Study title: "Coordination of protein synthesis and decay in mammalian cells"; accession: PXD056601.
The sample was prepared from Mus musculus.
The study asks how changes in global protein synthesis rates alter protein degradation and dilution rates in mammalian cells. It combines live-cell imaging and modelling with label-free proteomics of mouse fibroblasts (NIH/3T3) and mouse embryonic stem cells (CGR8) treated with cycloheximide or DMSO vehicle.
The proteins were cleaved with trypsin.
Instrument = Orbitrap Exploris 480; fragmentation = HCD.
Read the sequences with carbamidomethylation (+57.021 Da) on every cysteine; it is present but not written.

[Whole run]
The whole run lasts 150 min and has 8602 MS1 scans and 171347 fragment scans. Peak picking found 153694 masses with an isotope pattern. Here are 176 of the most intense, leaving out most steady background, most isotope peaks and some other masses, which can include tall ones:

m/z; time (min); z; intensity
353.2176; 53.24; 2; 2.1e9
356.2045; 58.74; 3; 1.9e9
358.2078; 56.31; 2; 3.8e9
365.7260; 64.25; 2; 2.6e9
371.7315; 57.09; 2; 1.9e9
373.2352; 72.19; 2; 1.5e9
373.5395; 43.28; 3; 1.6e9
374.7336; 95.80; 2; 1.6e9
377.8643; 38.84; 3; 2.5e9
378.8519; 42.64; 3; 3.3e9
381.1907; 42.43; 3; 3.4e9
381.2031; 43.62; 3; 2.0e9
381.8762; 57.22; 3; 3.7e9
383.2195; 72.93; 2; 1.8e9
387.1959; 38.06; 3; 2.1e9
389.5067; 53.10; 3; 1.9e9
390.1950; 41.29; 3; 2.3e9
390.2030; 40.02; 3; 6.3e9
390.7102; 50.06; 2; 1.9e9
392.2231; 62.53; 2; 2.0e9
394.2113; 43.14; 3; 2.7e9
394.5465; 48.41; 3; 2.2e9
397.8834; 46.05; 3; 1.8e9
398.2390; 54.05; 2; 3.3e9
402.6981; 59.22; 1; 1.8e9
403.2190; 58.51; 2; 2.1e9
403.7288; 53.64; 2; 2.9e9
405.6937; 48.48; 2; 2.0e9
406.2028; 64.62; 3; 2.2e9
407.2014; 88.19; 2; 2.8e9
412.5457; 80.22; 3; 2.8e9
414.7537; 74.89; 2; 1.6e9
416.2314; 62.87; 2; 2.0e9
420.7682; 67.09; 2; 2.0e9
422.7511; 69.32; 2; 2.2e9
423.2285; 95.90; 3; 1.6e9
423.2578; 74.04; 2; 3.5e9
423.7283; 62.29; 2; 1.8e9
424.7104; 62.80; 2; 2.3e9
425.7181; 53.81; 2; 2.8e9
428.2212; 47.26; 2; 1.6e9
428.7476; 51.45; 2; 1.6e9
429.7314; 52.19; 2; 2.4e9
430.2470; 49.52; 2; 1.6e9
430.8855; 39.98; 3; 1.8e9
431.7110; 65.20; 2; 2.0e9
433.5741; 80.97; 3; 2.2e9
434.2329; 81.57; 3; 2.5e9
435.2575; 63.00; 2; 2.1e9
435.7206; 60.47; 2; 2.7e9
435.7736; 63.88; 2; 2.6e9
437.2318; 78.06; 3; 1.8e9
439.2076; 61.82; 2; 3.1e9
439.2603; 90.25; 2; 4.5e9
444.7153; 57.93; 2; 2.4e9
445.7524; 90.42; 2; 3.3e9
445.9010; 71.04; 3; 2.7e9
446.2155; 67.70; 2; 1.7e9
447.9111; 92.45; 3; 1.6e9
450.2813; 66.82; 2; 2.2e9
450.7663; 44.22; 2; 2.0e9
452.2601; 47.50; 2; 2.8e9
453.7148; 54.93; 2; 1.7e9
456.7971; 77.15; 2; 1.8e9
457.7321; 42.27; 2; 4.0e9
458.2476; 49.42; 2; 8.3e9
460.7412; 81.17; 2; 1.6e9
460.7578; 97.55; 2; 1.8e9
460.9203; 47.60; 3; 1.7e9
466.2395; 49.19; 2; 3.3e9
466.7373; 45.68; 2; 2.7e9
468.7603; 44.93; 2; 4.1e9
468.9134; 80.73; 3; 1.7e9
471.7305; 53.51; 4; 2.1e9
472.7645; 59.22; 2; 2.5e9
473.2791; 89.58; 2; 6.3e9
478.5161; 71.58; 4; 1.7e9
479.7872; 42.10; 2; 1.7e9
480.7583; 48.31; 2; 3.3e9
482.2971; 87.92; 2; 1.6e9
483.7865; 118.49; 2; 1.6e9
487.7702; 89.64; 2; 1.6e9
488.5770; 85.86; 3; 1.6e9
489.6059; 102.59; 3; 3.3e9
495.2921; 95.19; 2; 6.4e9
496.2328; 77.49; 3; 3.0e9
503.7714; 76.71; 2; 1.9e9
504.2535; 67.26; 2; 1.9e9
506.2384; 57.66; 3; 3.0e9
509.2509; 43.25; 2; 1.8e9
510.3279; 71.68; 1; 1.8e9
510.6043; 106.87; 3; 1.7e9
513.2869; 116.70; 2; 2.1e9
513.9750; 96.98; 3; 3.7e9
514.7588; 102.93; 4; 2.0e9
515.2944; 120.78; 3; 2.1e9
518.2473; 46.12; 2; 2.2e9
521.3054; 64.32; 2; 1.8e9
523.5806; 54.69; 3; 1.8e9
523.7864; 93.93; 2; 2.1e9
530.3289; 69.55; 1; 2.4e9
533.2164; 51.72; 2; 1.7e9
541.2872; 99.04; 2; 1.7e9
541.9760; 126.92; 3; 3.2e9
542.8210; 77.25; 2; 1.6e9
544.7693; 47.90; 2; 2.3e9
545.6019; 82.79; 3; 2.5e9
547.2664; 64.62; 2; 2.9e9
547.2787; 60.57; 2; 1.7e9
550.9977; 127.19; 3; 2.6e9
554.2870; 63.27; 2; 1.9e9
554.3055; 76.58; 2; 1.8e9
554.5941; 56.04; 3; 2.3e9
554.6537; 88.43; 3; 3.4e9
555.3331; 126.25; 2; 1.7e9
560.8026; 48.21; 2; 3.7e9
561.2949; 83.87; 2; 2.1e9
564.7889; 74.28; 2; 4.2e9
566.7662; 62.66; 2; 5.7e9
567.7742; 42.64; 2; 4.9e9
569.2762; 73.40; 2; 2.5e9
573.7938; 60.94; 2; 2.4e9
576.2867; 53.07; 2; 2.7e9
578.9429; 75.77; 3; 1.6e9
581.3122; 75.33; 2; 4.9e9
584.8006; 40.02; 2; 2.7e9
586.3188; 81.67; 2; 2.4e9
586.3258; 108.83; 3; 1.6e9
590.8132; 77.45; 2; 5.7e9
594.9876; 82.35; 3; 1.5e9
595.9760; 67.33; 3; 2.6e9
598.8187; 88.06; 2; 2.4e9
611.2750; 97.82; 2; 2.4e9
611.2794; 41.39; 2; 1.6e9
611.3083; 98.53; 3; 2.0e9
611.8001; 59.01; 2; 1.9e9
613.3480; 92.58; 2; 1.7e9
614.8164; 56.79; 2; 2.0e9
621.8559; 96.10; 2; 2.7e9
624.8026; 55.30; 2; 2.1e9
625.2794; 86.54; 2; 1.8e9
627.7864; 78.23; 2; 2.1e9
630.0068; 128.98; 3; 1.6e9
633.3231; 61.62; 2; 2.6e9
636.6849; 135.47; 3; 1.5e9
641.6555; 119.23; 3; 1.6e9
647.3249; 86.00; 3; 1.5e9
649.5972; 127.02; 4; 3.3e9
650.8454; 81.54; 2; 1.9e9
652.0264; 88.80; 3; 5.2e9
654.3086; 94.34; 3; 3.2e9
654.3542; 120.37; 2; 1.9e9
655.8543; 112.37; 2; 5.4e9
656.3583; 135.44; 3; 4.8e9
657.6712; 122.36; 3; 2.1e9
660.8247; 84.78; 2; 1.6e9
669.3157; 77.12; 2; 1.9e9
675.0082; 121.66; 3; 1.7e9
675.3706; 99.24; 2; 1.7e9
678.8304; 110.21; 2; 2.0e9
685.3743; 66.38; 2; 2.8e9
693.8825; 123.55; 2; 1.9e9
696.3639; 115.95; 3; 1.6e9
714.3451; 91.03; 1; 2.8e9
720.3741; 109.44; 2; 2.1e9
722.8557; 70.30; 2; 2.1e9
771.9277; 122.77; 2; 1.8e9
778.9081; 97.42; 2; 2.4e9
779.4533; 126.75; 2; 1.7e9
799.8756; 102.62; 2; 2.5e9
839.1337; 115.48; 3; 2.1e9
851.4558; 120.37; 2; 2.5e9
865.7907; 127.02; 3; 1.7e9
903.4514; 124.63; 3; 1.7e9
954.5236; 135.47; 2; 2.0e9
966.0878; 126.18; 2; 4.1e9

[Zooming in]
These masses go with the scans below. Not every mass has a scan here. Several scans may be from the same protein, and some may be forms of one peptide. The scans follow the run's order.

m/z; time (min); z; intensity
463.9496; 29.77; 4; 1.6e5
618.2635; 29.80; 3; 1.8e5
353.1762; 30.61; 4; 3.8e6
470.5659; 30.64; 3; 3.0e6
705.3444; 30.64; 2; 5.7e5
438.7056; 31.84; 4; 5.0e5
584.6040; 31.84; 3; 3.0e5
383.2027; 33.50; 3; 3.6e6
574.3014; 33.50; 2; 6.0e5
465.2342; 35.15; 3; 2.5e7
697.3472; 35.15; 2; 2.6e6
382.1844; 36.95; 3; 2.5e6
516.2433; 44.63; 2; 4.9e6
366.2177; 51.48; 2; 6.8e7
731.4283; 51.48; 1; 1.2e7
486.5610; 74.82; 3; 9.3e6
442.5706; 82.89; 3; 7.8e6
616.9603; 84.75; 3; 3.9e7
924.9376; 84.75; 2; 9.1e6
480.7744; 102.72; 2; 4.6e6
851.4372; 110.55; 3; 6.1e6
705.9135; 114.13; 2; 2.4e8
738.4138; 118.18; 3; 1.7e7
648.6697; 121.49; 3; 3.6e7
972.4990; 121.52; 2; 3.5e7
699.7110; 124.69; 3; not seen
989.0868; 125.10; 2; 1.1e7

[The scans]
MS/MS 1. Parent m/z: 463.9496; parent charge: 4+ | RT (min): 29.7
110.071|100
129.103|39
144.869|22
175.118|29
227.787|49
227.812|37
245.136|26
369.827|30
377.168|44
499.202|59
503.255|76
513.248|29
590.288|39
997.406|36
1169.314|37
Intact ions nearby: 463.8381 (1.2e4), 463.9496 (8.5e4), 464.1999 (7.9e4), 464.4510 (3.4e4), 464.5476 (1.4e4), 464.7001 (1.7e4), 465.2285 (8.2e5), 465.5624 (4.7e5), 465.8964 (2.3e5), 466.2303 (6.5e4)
Peptide call: SHRGEGEEDHESPSSGR
P(correct): 0.90
Other candidates: -
Fragment ions:
175.12,y1 +R
503.26,y5
590.29,y6 +S
377.17,b7++
997.41,b9 +ED
499.20,b9++
110.07,immonium H

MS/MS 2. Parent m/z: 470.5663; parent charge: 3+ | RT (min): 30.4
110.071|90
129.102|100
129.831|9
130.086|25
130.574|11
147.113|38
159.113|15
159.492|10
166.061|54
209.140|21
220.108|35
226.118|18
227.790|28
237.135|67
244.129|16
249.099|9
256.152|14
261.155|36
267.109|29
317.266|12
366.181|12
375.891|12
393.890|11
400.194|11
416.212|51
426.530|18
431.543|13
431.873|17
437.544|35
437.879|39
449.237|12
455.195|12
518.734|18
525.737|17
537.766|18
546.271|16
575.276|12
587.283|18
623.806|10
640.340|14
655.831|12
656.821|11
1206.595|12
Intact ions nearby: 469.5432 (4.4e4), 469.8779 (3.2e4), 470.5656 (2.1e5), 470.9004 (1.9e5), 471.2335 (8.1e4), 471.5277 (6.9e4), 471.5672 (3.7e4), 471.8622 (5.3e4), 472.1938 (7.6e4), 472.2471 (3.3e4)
Peptide call: VHEM[Oxidation]EKEHLNK
P(correct): 0.99
Other candidates: -
Fragment ions:
147.11,y1 +K
261.16,y2 +N
256.15,y4++ +HL
640.34,y5 +E
449.24,y7++ +EK
587.28,y9++ +EM[Oxidation]
437.54,y10+++ +H
237.14,b2 +VH
366.18,b3 +E
518.73,b8++
575.28,b9++ +L
129.10,y1-H2O
130.09,y1-NH3
244.13,y2-NH3
209.14,a2
110.07,immonium H
437.88,y10+++ isotope

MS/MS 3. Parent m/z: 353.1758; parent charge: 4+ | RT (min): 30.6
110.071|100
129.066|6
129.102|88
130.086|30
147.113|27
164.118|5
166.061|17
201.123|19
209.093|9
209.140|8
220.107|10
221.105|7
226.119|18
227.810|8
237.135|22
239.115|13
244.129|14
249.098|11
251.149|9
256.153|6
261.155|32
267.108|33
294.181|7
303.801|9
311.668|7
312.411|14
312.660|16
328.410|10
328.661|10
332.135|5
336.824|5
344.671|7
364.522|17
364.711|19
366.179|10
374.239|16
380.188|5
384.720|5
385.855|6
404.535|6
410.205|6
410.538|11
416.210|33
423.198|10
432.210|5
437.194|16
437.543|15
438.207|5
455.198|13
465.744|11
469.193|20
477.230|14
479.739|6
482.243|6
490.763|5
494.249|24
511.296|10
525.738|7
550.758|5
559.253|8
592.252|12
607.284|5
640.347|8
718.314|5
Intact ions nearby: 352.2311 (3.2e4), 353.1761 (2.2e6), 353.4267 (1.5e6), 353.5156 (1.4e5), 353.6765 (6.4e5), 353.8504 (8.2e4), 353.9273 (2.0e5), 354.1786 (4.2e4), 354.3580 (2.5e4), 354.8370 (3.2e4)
Same neutral mass as scan 2, in a different charge state and at about the same time. Recurring here: scan 2's b2, b3, y1, y2, y4++, y5 and y10+++.
Peptide call: VHEM[Oxidation]EKEHLNK
P(correct): 0.99
Other candidates: -
Fragment ions:
147.11,y1 +K
261.16,y2 +N
374.24,y3 +L
511.30,y4 +H
256.15,y4++
640.35,y5 +E
384.72,y6++ +K
437.54,y10+++
328.41,y10++++
237.14,b2 +VH
366.18,b3 +E
129.10,y1-H2O
130.09,y1-NH3
244.13,y2-NH3
311.67,y5-H2O++
209.14,a2
110.07,immonium H
328.66,y10++++ isotope

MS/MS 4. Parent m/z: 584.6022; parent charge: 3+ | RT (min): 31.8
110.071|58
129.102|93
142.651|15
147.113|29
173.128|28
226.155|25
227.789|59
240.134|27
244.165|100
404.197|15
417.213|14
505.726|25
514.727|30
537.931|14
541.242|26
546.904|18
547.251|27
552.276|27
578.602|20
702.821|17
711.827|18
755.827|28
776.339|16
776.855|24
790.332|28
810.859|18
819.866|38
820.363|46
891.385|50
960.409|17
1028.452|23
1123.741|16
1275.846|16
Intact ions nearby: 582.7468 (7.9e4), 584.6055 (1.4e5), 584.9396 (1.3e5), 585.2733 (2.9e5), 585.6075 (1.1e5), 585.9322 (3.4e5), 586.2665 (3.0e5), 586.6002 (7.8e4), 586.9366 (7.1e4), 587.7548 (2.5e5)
Peptide call: LSEKEHHTEQECPK
P(correct): 0.99
Other candidates: -
Fragment ions:
147.11,y1 +K
244.17,y2 +P
404.20,y3 +C
790.33,y6 +EQE
891.39,y7 +T
1028.45,y8 +H
514.73,y8++
711.83,y11++ +KEH
776.34,y12++ +E
819.87,y13++ +S
129.10,y1-H2O
226.16,y2-H2O
505.73,y8-H2O++
702.82,y11-H2O++
810.86,y13-H2O++
173.13,a2
578.60,precursor-H2O+++
110.07,immonium H
820.36,y13++ isotope

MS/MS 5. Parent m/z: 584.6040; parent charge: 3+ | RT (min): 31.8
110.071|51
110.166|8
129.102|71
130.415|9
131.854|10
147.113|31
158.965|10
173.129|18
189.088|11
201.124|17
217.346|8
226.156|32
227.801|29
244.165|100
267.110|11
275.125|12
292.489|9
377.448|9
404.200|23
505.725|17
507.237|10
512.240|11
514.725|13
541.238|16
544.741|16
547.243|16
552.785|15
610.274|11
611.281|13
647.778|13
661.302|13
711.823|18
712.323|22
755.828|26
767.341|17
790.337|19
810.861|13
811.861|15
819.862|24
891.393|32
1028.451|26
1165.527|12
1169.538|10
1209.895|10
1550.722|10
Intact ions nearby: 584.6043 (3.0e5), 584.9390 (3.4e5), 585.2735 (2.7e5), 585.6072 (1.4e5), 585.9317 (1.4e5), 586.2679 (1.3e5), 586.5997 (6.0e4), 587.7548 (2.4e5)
Same precursor as scan 4 and at about the same time. Recurring here: that scan's y2, y3, y6, y7, y8, y8++, y11++ and y13++.
Peptide call: LSEKEHHTEQECPK
P(correct): 0.99
Other candidates: -
Fragment ions:
147.11,y1 +K
244.17,y2 +P
404.20,y3 +C
661.30,y5 +QE
790.34,y6 +E
891.39,y7 +T
1028.45,y8 +H
514.73,y8++
1165.53,y9 +H
647.78,y10++ +E
711.82,y11++ +K
819.86,y13++ +SE
201.12,b2 +LS
129.10,y1-H2O
226.16,y2-H2O
505.73,y8-H2O++
767.34,y12-H2O++
810.86,y13-H2O++
173.13,a2
267.11,internal EH
275.13,internal HH
110.07,immonium H
712.32,y11++ isotope

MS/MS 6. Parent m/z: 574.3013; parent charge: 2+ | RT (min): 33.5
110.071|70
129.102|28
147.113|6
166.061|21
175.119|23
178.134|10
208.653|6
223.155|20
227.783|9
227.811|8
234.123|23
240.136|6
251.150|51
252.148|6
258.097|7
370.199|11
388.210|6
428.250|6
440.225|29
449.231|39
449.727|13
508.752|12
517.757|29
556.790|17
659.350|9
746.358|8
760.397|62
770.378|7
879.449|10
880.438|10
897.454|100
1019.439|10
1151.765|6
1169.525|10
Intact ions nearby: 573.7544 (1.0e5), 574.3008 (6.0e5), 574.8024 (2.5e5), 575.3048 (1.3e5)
Peptide call: LHHTQNLER
P(correct): 0.99
Other candidates: -
Fragment ions:
175.12,y1 +R
659.35,y5
760.40,y6 +T
897.45,y7 +H
449.23,y7++
517.76,y8++ +H
251.15,b2 +LH
388.21,b3 +H
879.45,y7-H2O
880.44,y7-NH3
440.23,y7-H2O++
508.75,y8-H2O++
370.20,b3-H2O
223.16,a2
110.07,immonium H

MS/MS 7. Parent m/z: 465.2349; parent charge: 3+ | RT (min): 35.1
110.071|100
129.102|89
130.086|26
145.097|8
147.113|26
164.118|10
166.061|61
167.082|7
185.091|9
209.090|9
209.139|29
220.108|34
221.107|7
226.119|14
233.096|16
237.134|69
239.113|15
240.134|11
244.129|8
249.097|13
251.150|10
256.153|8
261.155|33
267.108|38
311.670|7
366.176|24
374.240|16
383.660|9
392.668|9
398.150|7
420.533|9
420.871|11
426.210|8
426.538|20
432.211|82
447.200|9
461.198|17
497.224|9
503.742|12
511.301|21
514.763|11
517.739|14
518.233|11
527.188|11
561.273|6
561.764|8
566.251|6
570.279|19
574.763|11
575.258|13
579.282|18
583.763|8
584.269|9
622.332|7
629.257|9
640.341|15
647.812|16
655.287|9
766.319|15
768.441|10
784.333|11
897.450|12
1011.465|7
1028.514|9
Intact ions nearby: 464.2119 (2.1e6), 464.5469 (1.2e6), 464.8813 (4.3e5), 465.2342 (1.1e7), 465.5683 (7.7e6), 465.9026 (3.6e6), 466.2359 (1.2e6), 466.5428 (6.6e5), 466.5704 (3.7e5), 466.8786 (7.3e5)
Against scan 3, this peptide measures about 15.99 Da lighter. Recurring here: scan 3's b2, b3, y1, y2, y3, y4, y4++ and y5. Shifted by that mass, divided by the ion's charge: scan 3's y10+++ to 432.21.
Peptide call: VHEMEKEHLNK
P(correct): 0.99
Other candidates: -
Fragment ions:
147.11,y1 +K
261.16,y2 +N
374.24,y3 +L
511.30,y4 +H
256.15,y4++
640.34,y5 +E
768.44,y6 +K
1028.51,y8 +ME
514.76,y8++
579.28,y9++ +E
647.81,y10++ +H
432.21,y10+++
237.13,b2 +VH
366.18,b3 +E
129.10,y1-H2O
130.09,y1-NH3
244.13,y2-NH3
622.33,y5-H2O
311.67,y5-H2O++
570.28,y9-H2O++
209.14,a2
239.11,internal HE-CO
249.10,internal HE-H2O
251.15,internal HL
267.11,internal HE
398.15,internal HEM
527.19,internal HEME
110.07,immonium H

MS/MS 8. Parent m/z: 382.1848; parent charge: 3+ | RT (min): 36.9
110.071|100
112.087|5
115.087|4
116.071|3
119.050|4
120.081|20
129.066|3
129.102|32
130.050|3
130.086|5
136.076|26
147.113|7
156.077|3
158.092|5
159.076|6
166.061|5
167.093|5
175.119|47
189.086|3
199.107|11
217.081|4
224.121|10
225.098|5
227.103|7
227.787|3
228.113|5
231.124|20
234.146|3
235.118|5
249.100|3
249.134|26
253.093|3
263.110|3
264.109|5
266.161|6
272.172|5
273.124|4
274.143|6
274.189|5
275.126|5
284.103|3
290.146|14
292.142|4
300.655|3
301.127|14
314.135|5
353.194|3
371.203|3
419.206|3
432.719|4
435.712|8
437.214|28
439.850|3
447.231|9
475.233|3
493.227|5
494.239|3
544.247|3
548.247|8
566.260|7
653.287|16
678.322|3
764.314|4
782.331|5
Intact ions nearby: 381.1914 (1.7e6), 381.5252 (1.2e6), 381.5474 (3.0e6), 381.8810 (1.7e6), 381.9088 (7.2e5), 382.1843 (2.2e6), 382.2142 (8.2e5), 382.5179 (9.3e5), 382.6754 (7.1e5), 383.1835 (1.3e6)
Peptide call: KHPESEFDR
P(correct): 0.99
Other candidates: -
Fragment ions:
175.12,y1 +R
290.15,y2 +D
437.21,y3 +F
566.26,y4 +E
653.29,y5 +S
782.33,y6 +E
266.16,b2 +KH
158.09,y1-NH3
419.21,y3-H2O
548.25,y4-H2O
764.31,y6-H2O
249.13,b2-NH3
475.23,b4-NH3
189.09,internal ES-CO
199.11,internal PE-CO
217.08,internal ES
227.10,internal PE
235.12,internal HP
314.14,internal PES
110.07,immonium H
112.09,immonium R-NH3
120.08,immonium F

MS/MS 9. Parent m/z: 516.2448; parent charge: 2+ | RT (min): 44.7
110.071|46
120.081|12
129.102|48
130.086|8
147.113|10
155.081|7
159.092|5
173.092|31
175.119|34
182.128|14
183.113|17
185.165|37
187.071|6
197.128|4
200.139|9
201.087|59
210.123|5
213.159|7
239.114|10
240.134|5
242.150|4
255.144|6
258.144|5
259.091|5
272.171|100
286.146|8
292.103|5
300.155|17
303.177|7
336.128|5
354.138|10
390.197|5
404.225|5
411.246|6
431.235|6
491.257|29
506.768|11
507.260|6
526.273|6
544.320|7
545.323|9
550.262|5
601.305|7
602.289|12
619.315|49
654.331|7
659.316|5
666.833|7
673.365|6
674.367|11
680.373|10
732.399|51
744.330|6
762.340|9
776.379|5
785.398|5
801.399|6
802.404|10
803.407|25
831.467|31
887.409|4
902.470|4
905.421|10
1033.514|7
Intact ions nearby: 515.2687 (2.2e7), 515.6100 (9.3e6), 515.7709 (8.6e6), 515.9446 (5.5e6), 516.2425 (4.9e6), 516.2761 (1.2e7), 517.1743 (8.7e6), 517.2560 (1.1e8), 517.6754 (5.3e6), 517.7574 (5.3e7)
Peptide call: ETFQDHVR
P(correct): 0.90
Other candidates: -
Fragment ions:
175.12,y1 +R
411.25,y3 +HV
526.27,y4 +D
654.33,y5 +Q
801.40,y6 +F
110.07,immonium H
120.08,immonium F

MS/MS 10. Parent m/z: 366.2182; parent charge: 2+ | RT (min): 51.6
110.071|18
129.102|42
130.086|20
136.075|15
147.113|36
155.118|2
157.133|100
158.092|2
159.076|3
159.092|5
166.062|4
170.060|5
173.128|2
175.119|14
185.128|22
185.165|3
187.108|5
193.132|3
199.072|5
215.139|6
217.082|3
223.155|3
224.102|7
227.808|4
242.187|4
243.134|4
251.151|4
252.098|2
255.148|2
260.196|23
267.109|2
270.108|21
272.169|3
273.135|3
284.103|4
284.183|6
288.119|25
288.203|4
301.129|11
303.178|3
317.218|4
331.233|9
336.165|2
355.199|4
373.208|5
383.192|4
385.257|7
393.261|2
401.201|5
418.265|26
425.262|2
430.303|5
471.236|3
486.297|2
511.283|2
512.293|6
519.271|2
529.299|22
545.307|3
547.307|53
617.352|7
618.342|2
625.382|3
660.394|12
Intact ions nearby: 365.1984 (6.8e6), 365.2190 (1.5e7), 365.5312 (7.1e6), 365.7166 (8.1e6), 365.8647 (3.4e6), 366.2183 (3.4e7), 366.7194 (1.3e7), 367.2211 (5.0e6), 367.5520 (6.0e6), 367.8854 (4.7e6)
Peptide call: ALESALK
P(correct): 0.99
Other candidates: -
Fragment ions:
147.11,y1 +K
260.20,y2 +L
331.23,y3 +A
418.27,y4 +S
547.31,y5 +E
660.39,y6 +L
185.13,b2 +AL
401.20,b4 +ES
129.10,y1-H2O
130.09,y1-NH3
242.19,y2-H2O
529.30,y5-H2O
383.19,b4-H2O
157.13,a2
373.21,a4
159.08,internal SA
199.07,internal ES-H2O
215.14,internal LE-CO
217.08,internal ES
243.13,internal LE
270.11,internal ESA-H2O
288.12,internal ESA

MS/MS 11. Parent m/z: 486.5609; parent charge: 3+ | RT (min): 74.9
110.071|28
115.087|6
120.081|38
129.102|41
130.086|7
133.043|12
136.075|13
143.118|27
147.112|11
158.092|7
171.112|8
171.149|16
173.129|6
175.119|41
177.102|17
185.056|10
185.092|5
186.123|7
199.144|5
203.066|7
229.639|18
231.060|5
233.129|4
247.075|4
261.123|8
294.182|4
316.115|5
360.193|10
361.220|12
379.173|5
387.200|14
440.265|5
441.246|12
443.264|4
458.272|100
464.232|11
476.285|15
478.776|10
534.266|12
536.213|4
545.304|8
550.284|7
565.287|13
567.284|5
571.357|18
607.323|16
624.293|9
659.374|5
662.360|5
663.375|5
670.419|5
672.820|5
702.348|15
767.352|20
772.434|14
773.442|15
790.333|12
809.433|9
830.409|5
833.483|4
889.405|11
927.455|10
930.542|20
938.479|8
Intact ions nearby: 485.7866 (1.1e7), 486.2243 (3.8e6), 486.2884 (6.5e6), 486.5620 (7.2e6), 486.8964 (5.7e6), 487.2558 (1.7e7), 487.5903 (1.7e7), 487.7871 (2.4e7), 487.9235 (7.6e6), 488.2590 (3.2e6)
Peptide call: AVMDNPQHGFWR
P(correct): 0.99
Other candidates: -
Fragment ions:
175.12,y1 +R
565.29,y4 +GFW
702.35,y5 +H
830.41,y6 +Q
927.46,y7 +P
464.23,y7++
171.11,b2 +AV
158.09,y1-NH3
143.12,a2
110.07,immonium H
120.08,immonium F
Likely co-fragmented peptide: DDNGKPYVLPSVR, 3+, precursor 487.26. Ions: b2 231.06, y3 361.22, y4 458.27, y5 571.36, y6 670.42, b7 790.33, y7 833.48, b8 889.41, y8 930.54

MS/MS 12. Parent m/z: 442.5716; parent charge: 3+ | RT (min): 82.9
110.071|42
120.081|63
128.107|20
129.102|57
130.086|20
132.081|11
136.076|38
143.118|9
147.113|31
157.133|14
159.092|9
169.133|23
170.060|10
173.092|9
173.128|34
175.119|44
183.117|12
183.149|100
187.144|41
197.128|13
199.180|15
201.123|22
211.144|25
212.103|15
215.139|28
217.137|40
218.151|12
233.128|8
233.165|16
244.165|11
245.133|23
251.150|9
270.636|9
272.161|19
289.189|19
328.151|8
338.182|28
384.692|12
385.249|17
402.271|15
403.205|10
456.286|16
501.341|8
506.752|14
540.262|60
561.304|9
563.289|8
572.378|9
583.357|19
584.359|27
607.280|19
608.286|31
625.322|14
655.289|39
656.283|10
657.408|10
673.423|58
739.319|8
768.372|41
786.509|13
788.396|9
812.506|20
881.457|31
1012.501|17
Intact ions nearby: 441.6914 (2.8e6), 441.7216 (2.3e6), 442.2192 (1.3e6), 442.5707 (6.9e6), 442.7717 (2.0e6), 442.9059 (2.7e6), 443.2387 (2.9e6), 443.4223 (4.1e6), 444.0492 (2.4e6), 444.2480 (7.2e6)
Peptide call: VTLMLLDHNNR
P(correct): 0.99
Other candidates: -
Fragment ions:
175.12,y1 +R
403.21,y3 +NN
540.26,y4 +H
270.64,y4++
655.29,y5 +D
328.15,y5++
768.37,y6 +L
384.69,y6++
881.46,y7 +L
1012.50,y8 +M
506.75,y8++
563.29,y9++ +L
201.12,b2 +VT
173.13,a2
110.07,immonium H

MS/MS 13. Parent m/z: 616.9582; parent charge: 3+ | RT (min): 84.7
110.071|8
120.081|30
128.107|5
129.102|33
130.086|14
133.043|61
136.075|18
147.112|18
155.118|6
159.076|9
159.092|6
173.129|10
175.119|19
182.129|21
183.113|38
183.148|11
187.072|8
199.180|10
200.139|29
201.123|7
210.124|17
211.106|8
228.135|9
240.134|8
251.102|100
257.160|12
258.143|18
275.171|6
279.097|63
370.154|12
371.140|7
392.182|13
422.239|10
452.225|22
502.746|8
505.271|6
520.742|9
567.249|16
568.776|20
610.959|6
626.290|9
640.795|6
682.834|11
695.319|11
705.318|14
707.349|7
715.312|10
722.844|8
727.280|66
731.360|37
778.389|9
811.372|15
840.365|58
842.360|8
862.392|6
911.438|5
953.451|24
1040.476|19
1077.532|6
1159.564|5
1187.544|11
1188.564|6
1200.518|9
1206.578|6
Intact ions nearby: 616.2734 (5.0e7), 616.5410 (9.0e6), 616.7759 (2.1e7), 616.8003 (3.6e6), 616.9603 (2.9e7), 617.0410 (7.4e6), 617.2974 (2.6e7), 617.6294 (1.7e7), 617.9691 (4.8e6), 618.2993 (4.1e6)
Peptide call: QVCPLDNREWEFQK
P(correct): 0.99
Other candidates: -
Fragment ions:
147.11,y1 +K
275.17,y2 +Q
422.24,y3 +F
568.78,y8++
626.29,y9++ +D
682.83,y10++ +L
731.36,y11++ +P
811.37,y12++ +C
228.14,b2 +QV
129.10,y1-H2O
130.09,y1-NH3
257.16,y2-H2O
258.14,y2-NH3
502.75,y7-H2O++
722.84,y11-NH3++
210.12,b2-H2O
211.11,b2-NH3
370.15,b3-H2O
371.14,b3-NH3
695.32,b6-H2O
640.80,b10-H2O++
705.32,b11-H2O++
200.14,a2
610.96,precursor-H2O+++
120.08,immonium F
133.04,immonium C(cam)
159.09,immonium W
Likely co-fragmented peptide: VTGEADVEFATHEEAVAAMSKDR, 4+, precursor 616.54. Ions: y1 175.12, b2 201.12, y4 505.27, y6 707.35, y7 778.39, y10 1077.53, y11 1206.58

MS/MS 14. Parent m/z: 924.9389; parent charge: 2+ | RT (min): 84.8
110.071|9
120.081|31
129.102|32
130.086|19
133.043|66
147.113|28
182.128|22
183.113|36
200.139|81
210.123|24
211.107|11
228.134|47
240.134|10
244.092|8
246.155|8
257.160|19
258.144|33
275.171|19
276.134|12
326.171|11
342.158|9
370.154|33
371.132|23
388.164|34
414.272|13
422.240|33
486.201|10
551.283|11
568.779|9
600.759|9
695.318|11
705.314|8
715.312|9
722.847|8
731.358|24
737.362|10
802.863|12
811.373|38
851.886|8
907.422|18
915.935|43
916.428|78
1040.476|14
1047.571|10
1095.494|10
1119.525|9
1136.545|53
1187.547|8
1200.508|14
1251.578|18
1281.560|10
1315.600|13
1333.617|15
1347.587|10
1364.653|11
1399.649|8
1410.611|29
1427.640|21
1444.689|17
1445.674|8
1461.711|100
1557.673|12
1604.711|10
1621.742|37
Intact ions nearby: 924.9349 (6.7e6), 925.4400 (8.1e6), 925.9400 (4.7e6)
The same neutral mass as scan 13, in a different charge state and at about the same time. The peaks in common include scan 13's b2, y1, y2, y3, y8++, y11++ and y12++.
Peptide call: QVCPLDNREWEFQK
P(correct): 0.99
Other candidates: -
Fragment ions:
147.11,y1 +K
275.17,y2 +Q
422.24,y3 +F
551.28,y4 +E
737.36,y5 +W
1136.55,y8 +NRE
568.78,y8++
1251.58,y9 +D
1364.65,y10 +L
1461.71,y11 +P
731.36,y11++
1621.74,y12 +C
811.37,y12++
228.13,b2 +QV
388.16,b3 +C
1427.64,b11
851.89,b13++ +FQ
129.10,y1-H2O
130.09,y1-NH3
257.16,y2-H2O
258.14,y2-NH3
1119.53,y8-NH3
1444.69,y11-NH3
722.85,y11-NH3++
1604.71,y12-NH3
802.86,y12-NH3++
210.12,b2-H2O
211.11,b2-NH3
370.15,b3-H2O
695.32,b6-H2O
1095.49,b9-NH3
1281.56,b10-NH3
1410.61,b11-NH3
705.31,b11-H2O++
1557.67,b12-NH3
200.14,a2
1399.65,a11
915.94,precursor-H2O++
916.43,precursor-NH3++
276.13,internal FQ
326.17,internal PLD
486.20,internal CPLD
120.08,immonium F
133.04,immonium C(cam)

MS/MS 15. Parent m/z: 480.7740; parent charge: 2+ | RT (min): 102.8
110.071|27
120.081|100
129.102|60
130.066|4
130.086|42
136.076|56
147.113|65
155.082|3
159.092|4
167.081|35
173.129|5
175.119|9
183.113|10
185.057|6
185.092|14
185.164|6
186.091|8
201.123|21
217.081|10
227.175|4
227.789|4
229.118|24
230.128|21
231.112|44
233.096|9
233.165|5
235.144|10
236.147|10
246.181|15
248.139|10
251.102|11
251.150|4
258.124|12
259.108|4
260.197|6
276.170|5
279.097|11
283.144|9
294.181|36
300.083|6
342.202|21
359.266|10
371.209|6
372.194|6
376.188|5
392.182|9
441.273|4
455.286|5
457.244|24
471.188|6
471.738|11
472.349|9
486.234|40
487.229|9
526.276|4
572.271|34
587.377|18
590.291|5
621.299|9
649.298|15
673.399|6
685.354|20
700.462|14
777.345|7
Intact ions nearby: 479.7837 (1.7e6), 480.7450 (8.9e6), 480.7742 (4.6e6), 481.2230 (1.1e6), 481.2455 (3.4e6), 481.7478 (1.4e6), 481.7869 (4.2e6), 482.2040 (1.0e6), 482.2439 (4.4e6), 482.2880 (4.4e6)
Peptide call: EMLDILVK
P(correct): 0.98
Other candidates: -
Fragment ions:
147.11,y1 +K
246.18,y2 +V
359.27,y3 +L
472.35,y4 +I
587.38,y5 +D
700.46,y6 +L
129.10,y1-H2O
130.09,y1-NH3
471.19,b4-H2O
233.10,a2

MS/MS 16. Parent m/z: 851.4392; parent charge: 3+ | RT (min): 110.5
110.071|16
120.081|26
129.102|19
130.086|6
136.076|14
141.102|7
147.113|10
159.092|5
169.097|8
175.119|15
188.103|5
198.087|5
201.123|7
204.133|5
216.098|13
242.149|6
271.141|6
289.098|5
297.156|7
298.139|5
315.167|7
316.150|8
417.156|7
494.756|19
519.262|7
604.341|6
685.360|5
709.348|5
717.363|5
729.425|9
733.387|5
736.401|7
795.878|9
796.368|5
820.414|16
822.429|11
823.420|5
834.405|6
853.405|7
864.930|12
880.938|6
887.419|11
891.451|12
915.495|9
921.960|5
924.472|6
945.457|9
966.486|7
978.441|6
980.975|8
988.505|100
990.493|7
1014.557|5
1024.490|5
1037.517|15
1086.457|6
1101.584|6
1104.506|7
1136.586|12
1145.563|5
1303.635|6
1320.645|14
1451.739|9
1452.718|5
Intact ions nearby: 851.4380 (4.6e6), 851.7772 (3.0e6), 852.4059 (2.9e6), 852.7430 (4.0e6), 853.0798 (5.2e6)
Peptide call: NTVLCQHLAVLSDIPASEQLTSR
P(correct): 0.99
Other candidates: -
Fragment ions:
175.12,y1 +R
604.34,y5
733.39,y6 +E
820.41,y7 +S
891.45,y8 +A
988.51,y9 +P
494.76,y9++
1101.58,y10 +I
1303.64,y12 +SD
216.10,b2 +NT
315.17,b3 +V
853.41,b7
966.49,b8 +L
1037.52,b9 +A
519.26,b9++
1136.59,b10 +V
1451.74,b13 +LSD
198.09,b2-H2O
297.16,b3-H2O
298.14,b3-NH3
717.36,b13-H2O++
822.43,b15-H2O++
188.10,a2
141.10,internal PA-CO
169.10,internal PA
201.12,internal TV
242.15,internal QL
289.10,internal CQ
316.15,internal LSD
110.07,immonium H

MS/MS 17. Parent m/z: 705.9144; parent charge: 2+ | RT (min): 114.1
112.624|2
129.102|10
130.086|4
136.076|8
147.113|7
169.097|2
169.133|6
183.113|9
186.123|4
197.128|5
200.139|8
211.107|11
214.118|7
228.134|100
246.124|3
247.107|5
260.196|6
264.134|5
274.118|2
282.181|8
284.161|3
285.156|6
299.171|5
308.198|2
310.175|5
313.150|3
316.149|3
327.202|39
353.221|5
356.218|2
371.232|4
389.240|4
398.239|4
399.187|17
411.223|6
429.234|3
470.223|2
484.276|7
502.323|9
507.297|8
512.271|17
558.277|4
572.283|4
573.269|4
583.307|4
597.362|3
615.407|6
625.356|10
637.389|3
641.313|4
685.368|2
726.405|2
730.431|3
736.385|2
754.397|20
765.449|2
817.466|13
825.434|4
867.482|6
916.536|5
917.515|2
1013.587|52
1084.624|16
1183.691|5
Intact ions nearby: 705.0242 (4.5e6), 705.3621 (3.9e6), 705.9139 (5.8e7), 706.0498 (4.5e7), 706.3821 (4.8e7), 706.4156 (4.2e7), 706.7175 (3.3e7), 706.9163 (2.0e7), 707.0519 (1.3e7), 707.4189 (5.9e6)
Peptide call: LNVAPVSDIIEIK
P(correct): 0.99
Other candidates: -
Fragment ions:
147.11,y1 +K
260.20,y2 +I
389.24,y3 +E
502.32,y4 +I
615.41,y5 +I
730.43,y6 +D
817.47,y7 +S
916.54,y8 +V
1013.59,y9 +P
507.30,y9++
1084.62,y10 +A
1183.69,y11 +V
228.13,b2 +LN
327.20,b3 +V
398.24,b4 +A
129.10,y1-H2O
130.09,y1-NH3
371.23,y3-H2O
211.11,b2-NH3
310.18,b3-NH3
200.14,a2
169.10,internal AP
169.13,internal PV-CO
186.12,internal NV-CO
197.13,internal PV
214.12,internal NV
284.16,internal PVS
285.16,internal NVA
316.15,internal SDI
356.22,internal IIE
399.19,internal PVSD
429.23,internal SDII
512.27,internal PVSDI
625.36,internal PVSDII

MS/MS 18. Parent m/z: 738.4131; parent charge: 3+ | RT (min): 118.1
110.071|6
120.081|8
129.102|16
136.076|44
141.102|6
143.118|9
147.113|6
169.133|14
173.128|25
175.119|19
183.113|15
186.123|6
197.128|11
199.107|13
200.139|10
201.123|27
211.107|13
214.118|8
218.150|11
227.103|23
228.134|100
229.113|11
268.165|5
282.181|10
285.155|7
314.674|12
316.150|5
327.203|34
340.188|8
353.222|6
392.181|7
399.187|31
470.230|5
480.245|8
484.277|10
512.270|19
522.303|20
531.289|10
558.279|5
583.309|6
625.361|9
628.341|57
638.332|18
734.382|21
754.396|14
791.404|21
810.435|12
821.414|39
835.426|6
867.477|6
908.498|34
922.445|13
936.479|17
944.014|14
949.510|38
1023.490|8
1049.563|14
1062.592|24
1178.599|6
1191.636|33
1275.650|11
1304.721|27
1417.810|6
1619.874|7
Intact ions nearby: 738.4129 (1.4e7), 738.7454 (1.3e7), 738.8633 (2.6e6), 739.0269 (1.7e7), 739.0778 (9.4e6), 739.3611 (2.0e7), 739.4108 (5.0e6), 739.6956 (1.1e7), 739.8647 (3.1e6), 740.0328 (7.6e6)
Against scan 17, the neutral mass is about 802.40 Da heavier. Shared peaks include scan 17's b2 and b3. Shifted by that mass: scan 17's y1 to 949.51 (y8 here), y2 to 1062.59 (y9 here), y3 to 1191.64 (y10 here), y4 to 1304.72 (y11 here), y5 to 1417.81 (y12 here).
Peptide call: LNVAPVSDIIEIKSPDTFVR
P(correct): 0.99
Other candidates: -
Fragment ions:
175.12,y1 +R
522.30,y4 +TFV
734.38,y6 +PD
821.41,y7 +S
949.51,y8 +K
1062.59,y9 +I
1191.64,y10 +E
1304.72,y11 +I
1417.81,y12 +I
1619.87,y14 +SD
810.44,y14++
908.50,y16++ +PV
944.01,y17++ +A
228.13,b2 +LN
327.20,b3 +V
211.11,b2-NH3
200.14,a2
169.13,internal PV-CO
186.12,internal NV-CO
197.13,internal PV
214.12,internal NV
268.17,internal VAP
285.16,internal NVA
316.15,internal SDI
399.19,internal PVSD
512.27,internal PVSDI
120.08,immonium F
Likely co-fragmented peptide: DLYANTVLSGGTTMYPGIADR, 3+, precursor 739.03. Ions: b3 392.18, y5 531.29, y6 628.34, y7 791.40, y8 922.45, y9 1023.49

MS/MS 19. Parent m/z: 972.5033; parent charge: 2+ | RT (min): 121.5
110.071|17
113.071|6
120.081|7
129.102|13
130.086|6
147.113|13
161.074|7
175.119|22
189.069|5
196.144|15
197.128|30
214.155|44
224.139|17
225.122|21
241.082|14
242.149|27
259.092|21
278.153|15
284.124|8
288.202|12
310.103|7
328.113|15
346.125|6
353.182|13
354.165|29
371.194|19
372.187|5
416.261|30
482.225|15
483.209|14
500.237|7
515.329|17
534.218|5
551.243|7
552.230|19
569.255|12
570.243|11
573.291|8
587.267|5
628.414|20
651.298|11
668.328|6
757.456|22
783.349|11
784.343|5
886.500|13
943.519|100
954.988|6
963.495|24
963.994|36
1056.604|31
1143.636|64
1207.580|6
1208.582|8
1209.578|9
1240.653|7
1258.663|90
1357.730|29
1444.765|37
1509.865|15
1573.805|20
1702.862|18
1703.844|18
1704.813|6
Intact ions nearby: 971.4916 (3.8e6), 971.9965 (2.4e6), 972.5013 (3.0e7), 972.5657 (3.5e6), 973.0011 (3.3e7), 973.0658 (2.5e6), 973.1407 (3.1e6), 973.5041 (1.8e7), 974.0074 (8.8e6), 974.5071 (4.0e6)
Peptide call: QLEESVDSLGEELVQLR
P(correct): 0.99
Other candidates: -
Fragment ions:
175.12,y1 +R
288.20,y2 +L
416.26,y3 +Q
515.33,y4 +V
628.41,y5 +L
757.46,y6 +E
886.50,y7 +E
943.52,y8 +G
1056.60,y9 +L
1143.64,y10 +S
1258.66,y11 +D
1357.73,y12 +V
1444.77,y13 +S
1573.81,y14 +E
1702.86,y15 +E
242.15,b2 +QL
371.19,b3 +E
500.24,b4 +E
587.27,b5 +S
1240.65,y11-H2O
224.14,b2-H2O
225.12,b2-NH3
353.18,b3-H2O
354.17,b3-NH3
482.23,b4-H2O
483.21,b4-NH3
569.26,b5-H2O
570.24,b5-NH3
668.33,b6-H2O
783.35,b7-H2O
784.34,b7-NH3
214.16,a2
963.50,precursor-H2O++
963.99,precursor-NH3++
241.08,internal EE-H2O
259.09,internal EE
328.11,internal EES-H2O
346.13,internal EES

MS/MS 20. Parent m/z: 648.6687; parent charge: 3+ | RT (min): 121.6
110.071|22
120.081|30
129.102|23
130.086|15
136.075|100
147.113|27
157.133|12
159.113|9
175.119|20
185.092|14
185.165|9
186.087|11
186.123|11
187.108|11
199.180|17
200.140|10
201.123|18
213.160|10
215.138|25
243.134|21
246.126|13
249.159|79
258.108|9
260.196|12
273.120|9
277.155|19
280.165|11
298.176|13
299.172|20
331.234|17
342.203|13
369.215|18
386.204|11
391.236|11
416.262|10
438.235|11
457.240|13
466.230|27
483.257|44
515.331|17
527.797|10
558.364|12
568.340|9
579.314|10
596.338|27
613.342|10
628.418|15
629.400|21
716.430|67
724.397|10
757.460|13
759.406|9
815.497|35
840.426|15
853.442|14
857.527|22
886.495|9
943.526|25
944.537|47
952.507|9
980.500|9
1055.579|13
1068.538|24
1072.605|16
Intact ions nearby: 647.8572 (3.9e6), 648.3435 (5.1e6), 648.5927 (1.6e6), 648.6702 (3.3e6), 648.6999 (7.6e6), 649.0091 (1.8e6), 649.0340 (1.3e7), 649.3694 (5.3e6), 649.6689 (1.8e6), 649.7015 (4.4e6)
Same neutral mass as scan 19, in a different charge state and at about the same time. The peaks in common include scan 19's y1, y3, y4, y5, y6, y7 and y8.
Peptide call: QLEESVDSLGEELVQLR
P(correct): 0.90
Other candidates: -
Fragment ions:
175.12,y1 +R
416.26,y3 +QL
515.33,y4 +V
628.42,y5 +L
757.46,y6 +E
886.50,y7 +E
943.53,y8 +G
Likely co-fragmented peptide: LYPSLANIQEVSANIAIK, 3+, precursor 648.70. Ions: y1 147.11, y2 260.20, b2 277.16, y3 331.23, y5 558.36, y6 629.40, y7 716.43, b7 759.41, y8 815.50, y9 944.54, y10 1072.61

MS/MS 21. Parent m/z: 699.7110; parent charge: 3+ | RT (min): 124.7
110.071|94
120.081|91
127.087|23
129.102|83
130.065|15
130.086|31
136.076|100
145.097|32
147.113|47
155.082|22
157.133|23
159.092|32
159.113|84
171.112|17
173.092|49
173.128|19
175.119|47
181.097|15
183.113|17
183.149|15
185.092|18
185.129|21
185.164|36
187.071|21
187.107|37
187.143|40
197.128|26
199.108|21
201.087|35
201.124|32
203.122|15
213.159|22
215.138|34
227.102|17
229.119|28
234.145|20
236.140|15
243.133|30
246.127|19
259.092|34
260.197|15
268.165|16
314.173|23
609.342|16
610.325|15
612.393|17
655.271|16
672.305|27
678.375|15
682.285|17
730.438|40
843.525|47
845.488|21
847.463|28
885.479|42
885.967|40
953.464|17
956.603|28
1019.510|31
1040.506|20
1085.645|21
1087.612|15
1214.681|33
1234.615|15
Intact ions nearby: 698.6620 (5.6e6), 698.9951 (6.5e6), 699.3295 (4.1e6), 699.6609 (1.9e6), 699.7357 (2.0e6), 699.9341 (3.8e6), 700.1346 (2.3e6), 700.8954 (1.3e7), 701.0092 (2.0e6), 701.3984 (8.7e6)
Peptide call: QDYYTARQELVLNELIK via the M+1 peak
P(correct): 0.20
Other candidates: QDYYTARQELVLN[Deamidated]ELIK [0.10]; another sequence or form [0.70]
Either deamidation, or the instrument picked a heavier isotope.
Fragment ions under the best match:
147.11,y1 +K
260.20,y2 +I
187.14,y3++ +L
845.49,y14++
129.10,y1-H2O
130.09,y1-NH3
136.08,immonium Y

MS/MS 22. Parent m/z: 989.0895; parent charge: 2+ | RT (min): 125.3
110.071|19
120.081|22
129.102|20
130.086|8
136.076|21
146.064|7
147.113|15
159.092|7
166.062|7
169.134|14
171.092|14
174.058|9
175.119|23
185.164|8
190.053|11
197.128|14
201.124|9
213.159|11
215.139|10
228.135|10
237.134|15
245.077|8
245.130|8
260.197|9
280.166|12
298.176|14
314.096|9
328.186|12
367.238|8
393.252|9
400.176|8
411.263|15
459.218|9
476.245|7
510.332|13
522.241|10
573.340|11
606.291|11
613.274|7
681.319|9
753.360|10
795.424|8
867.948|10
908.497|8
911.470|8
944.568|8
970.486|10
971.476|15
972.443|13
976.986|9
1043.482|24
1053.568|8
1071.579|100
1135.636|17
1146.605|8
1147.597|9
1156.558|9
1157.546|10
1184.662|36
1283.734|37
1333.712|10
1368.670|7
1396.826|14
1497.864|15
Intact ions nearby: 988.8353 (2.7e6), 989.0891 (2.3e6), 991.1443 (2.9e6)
Peptide call: LGIPVTIVLPEGTSVQVVR
P(correct): 0.90
Other candidates: -
Fragment ions:
175.12,y1 +R
1071.58,y10
1184.66,y11 +L
1283.73,y12 +V
1396.83,y13 +I
1497.86,y14 +T
1053.57,y10-H2O
280.17,internal PVT-H2O
298.18,internal PVT
411.26,internal IPVT
510.33,internal PVTIV

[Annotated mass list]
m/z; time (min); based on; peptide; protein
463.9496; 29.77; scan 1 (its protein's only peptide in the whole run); SHRGEGEEDHESPSSGR; Rnf146 (rests on one peptide)
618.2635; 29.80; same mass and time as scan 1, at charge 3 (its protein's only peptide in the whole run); SHRGEGEEDHESPSSGR; Rnf146 (rests on one peptide)
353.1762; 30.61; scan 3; VHEM[Oxidation]EKEHLNK; Kif5b
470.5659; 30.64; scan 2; VHEM[Oxidation]EKEHLNK; Kif5b
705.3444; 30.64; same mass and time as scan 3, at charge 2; VHEM[Oxidation]EKEHLNK; Kif5b
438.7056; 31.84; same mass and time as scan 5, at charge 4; LSEKEHHTEQECPK; Traf2
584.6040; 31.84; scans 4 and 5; LSEKEHHTEQECPK; Traf2
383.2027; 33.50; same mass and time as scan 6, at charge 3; LHHTQNLER; Arhgap32
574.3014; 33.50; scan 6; LHHTQNLER; Arhgap32
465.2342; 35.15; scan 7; VHEMEKEHLNK; Kif5b
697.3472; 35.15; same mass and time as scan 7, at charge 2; VHEMEKEHLNK; Kif5b
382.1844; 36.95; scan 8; KHPESEFDR; Arhgap32
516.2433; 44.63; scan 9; ETFQDHVR; Traf2
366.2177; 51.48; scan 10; ALESALK; Kif5b (or a close relative)
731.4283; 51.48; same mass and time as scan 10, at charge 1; ALESALK; Kif5b (or a close relative)
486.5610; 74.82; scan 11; AVMDNPQHGFWR; Tor2a
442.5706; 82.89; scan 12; VTLMLLDHNNR; Traf2
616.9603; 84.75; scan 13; QVCPLDNREWEFQK; Rbx1
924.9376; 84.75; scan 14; QVCPLDNREWEFQK; Rbx1
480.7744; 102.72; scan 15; EMLDILVK; Arhgap10
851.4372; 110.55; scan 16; NTVLCQHLAVLSDIPASEQLTSR; Haus3
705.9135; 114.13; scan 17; LNVAPVSDIIEIK; Etfa
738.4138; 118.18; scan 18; LNVAPVSDIIEIKSPDTFVR; Etfa
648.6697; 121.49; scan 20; QLEESVDSLGEELVQLR; Kif5b
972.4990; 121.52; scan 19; QLEESVDSLGEELVQLR; Kif5b
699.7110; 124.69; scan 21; QDYYTARQELVLNELIK via the M+1 peak (only a guess); Haus3, if the peptide is right
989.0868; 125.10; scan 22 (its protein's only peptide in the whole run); LGIPVTIVLPEGTSVQVVR; Sdsl (rests on one peptide)

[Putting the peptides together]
- Scans 2, 3, 7, 10, 19 and 20: 3 peptides of Kinesin-1 heavy chain (Kif5b, Q61768). These scans cover residues 659-675, 680-690 and 876-882 of its 963 residues. 1 of the peptides could also come from a close relative.
- Scans 4, 5, 9 and 12: 3 peptides of TNF receptor-associated factor 2 (Traf2, P39429). These scans cover residues 145-158, 200-207 and 430-440 of its 501 residues.
- Scans 6 and 8: 2 peptides of Rho GTPase-activating protein 32 (Arhgap32, Q811P8). These scans cover residues 1833-1841 and 1993-2001 of its 2089 residues.
- Scans 17 and 18: 2 peptides of Electron transfer flavoprotein subunit alpha, mitochondrial (Etfa, Q99LC5). These scans cover residues 127-146 of its 333 residues.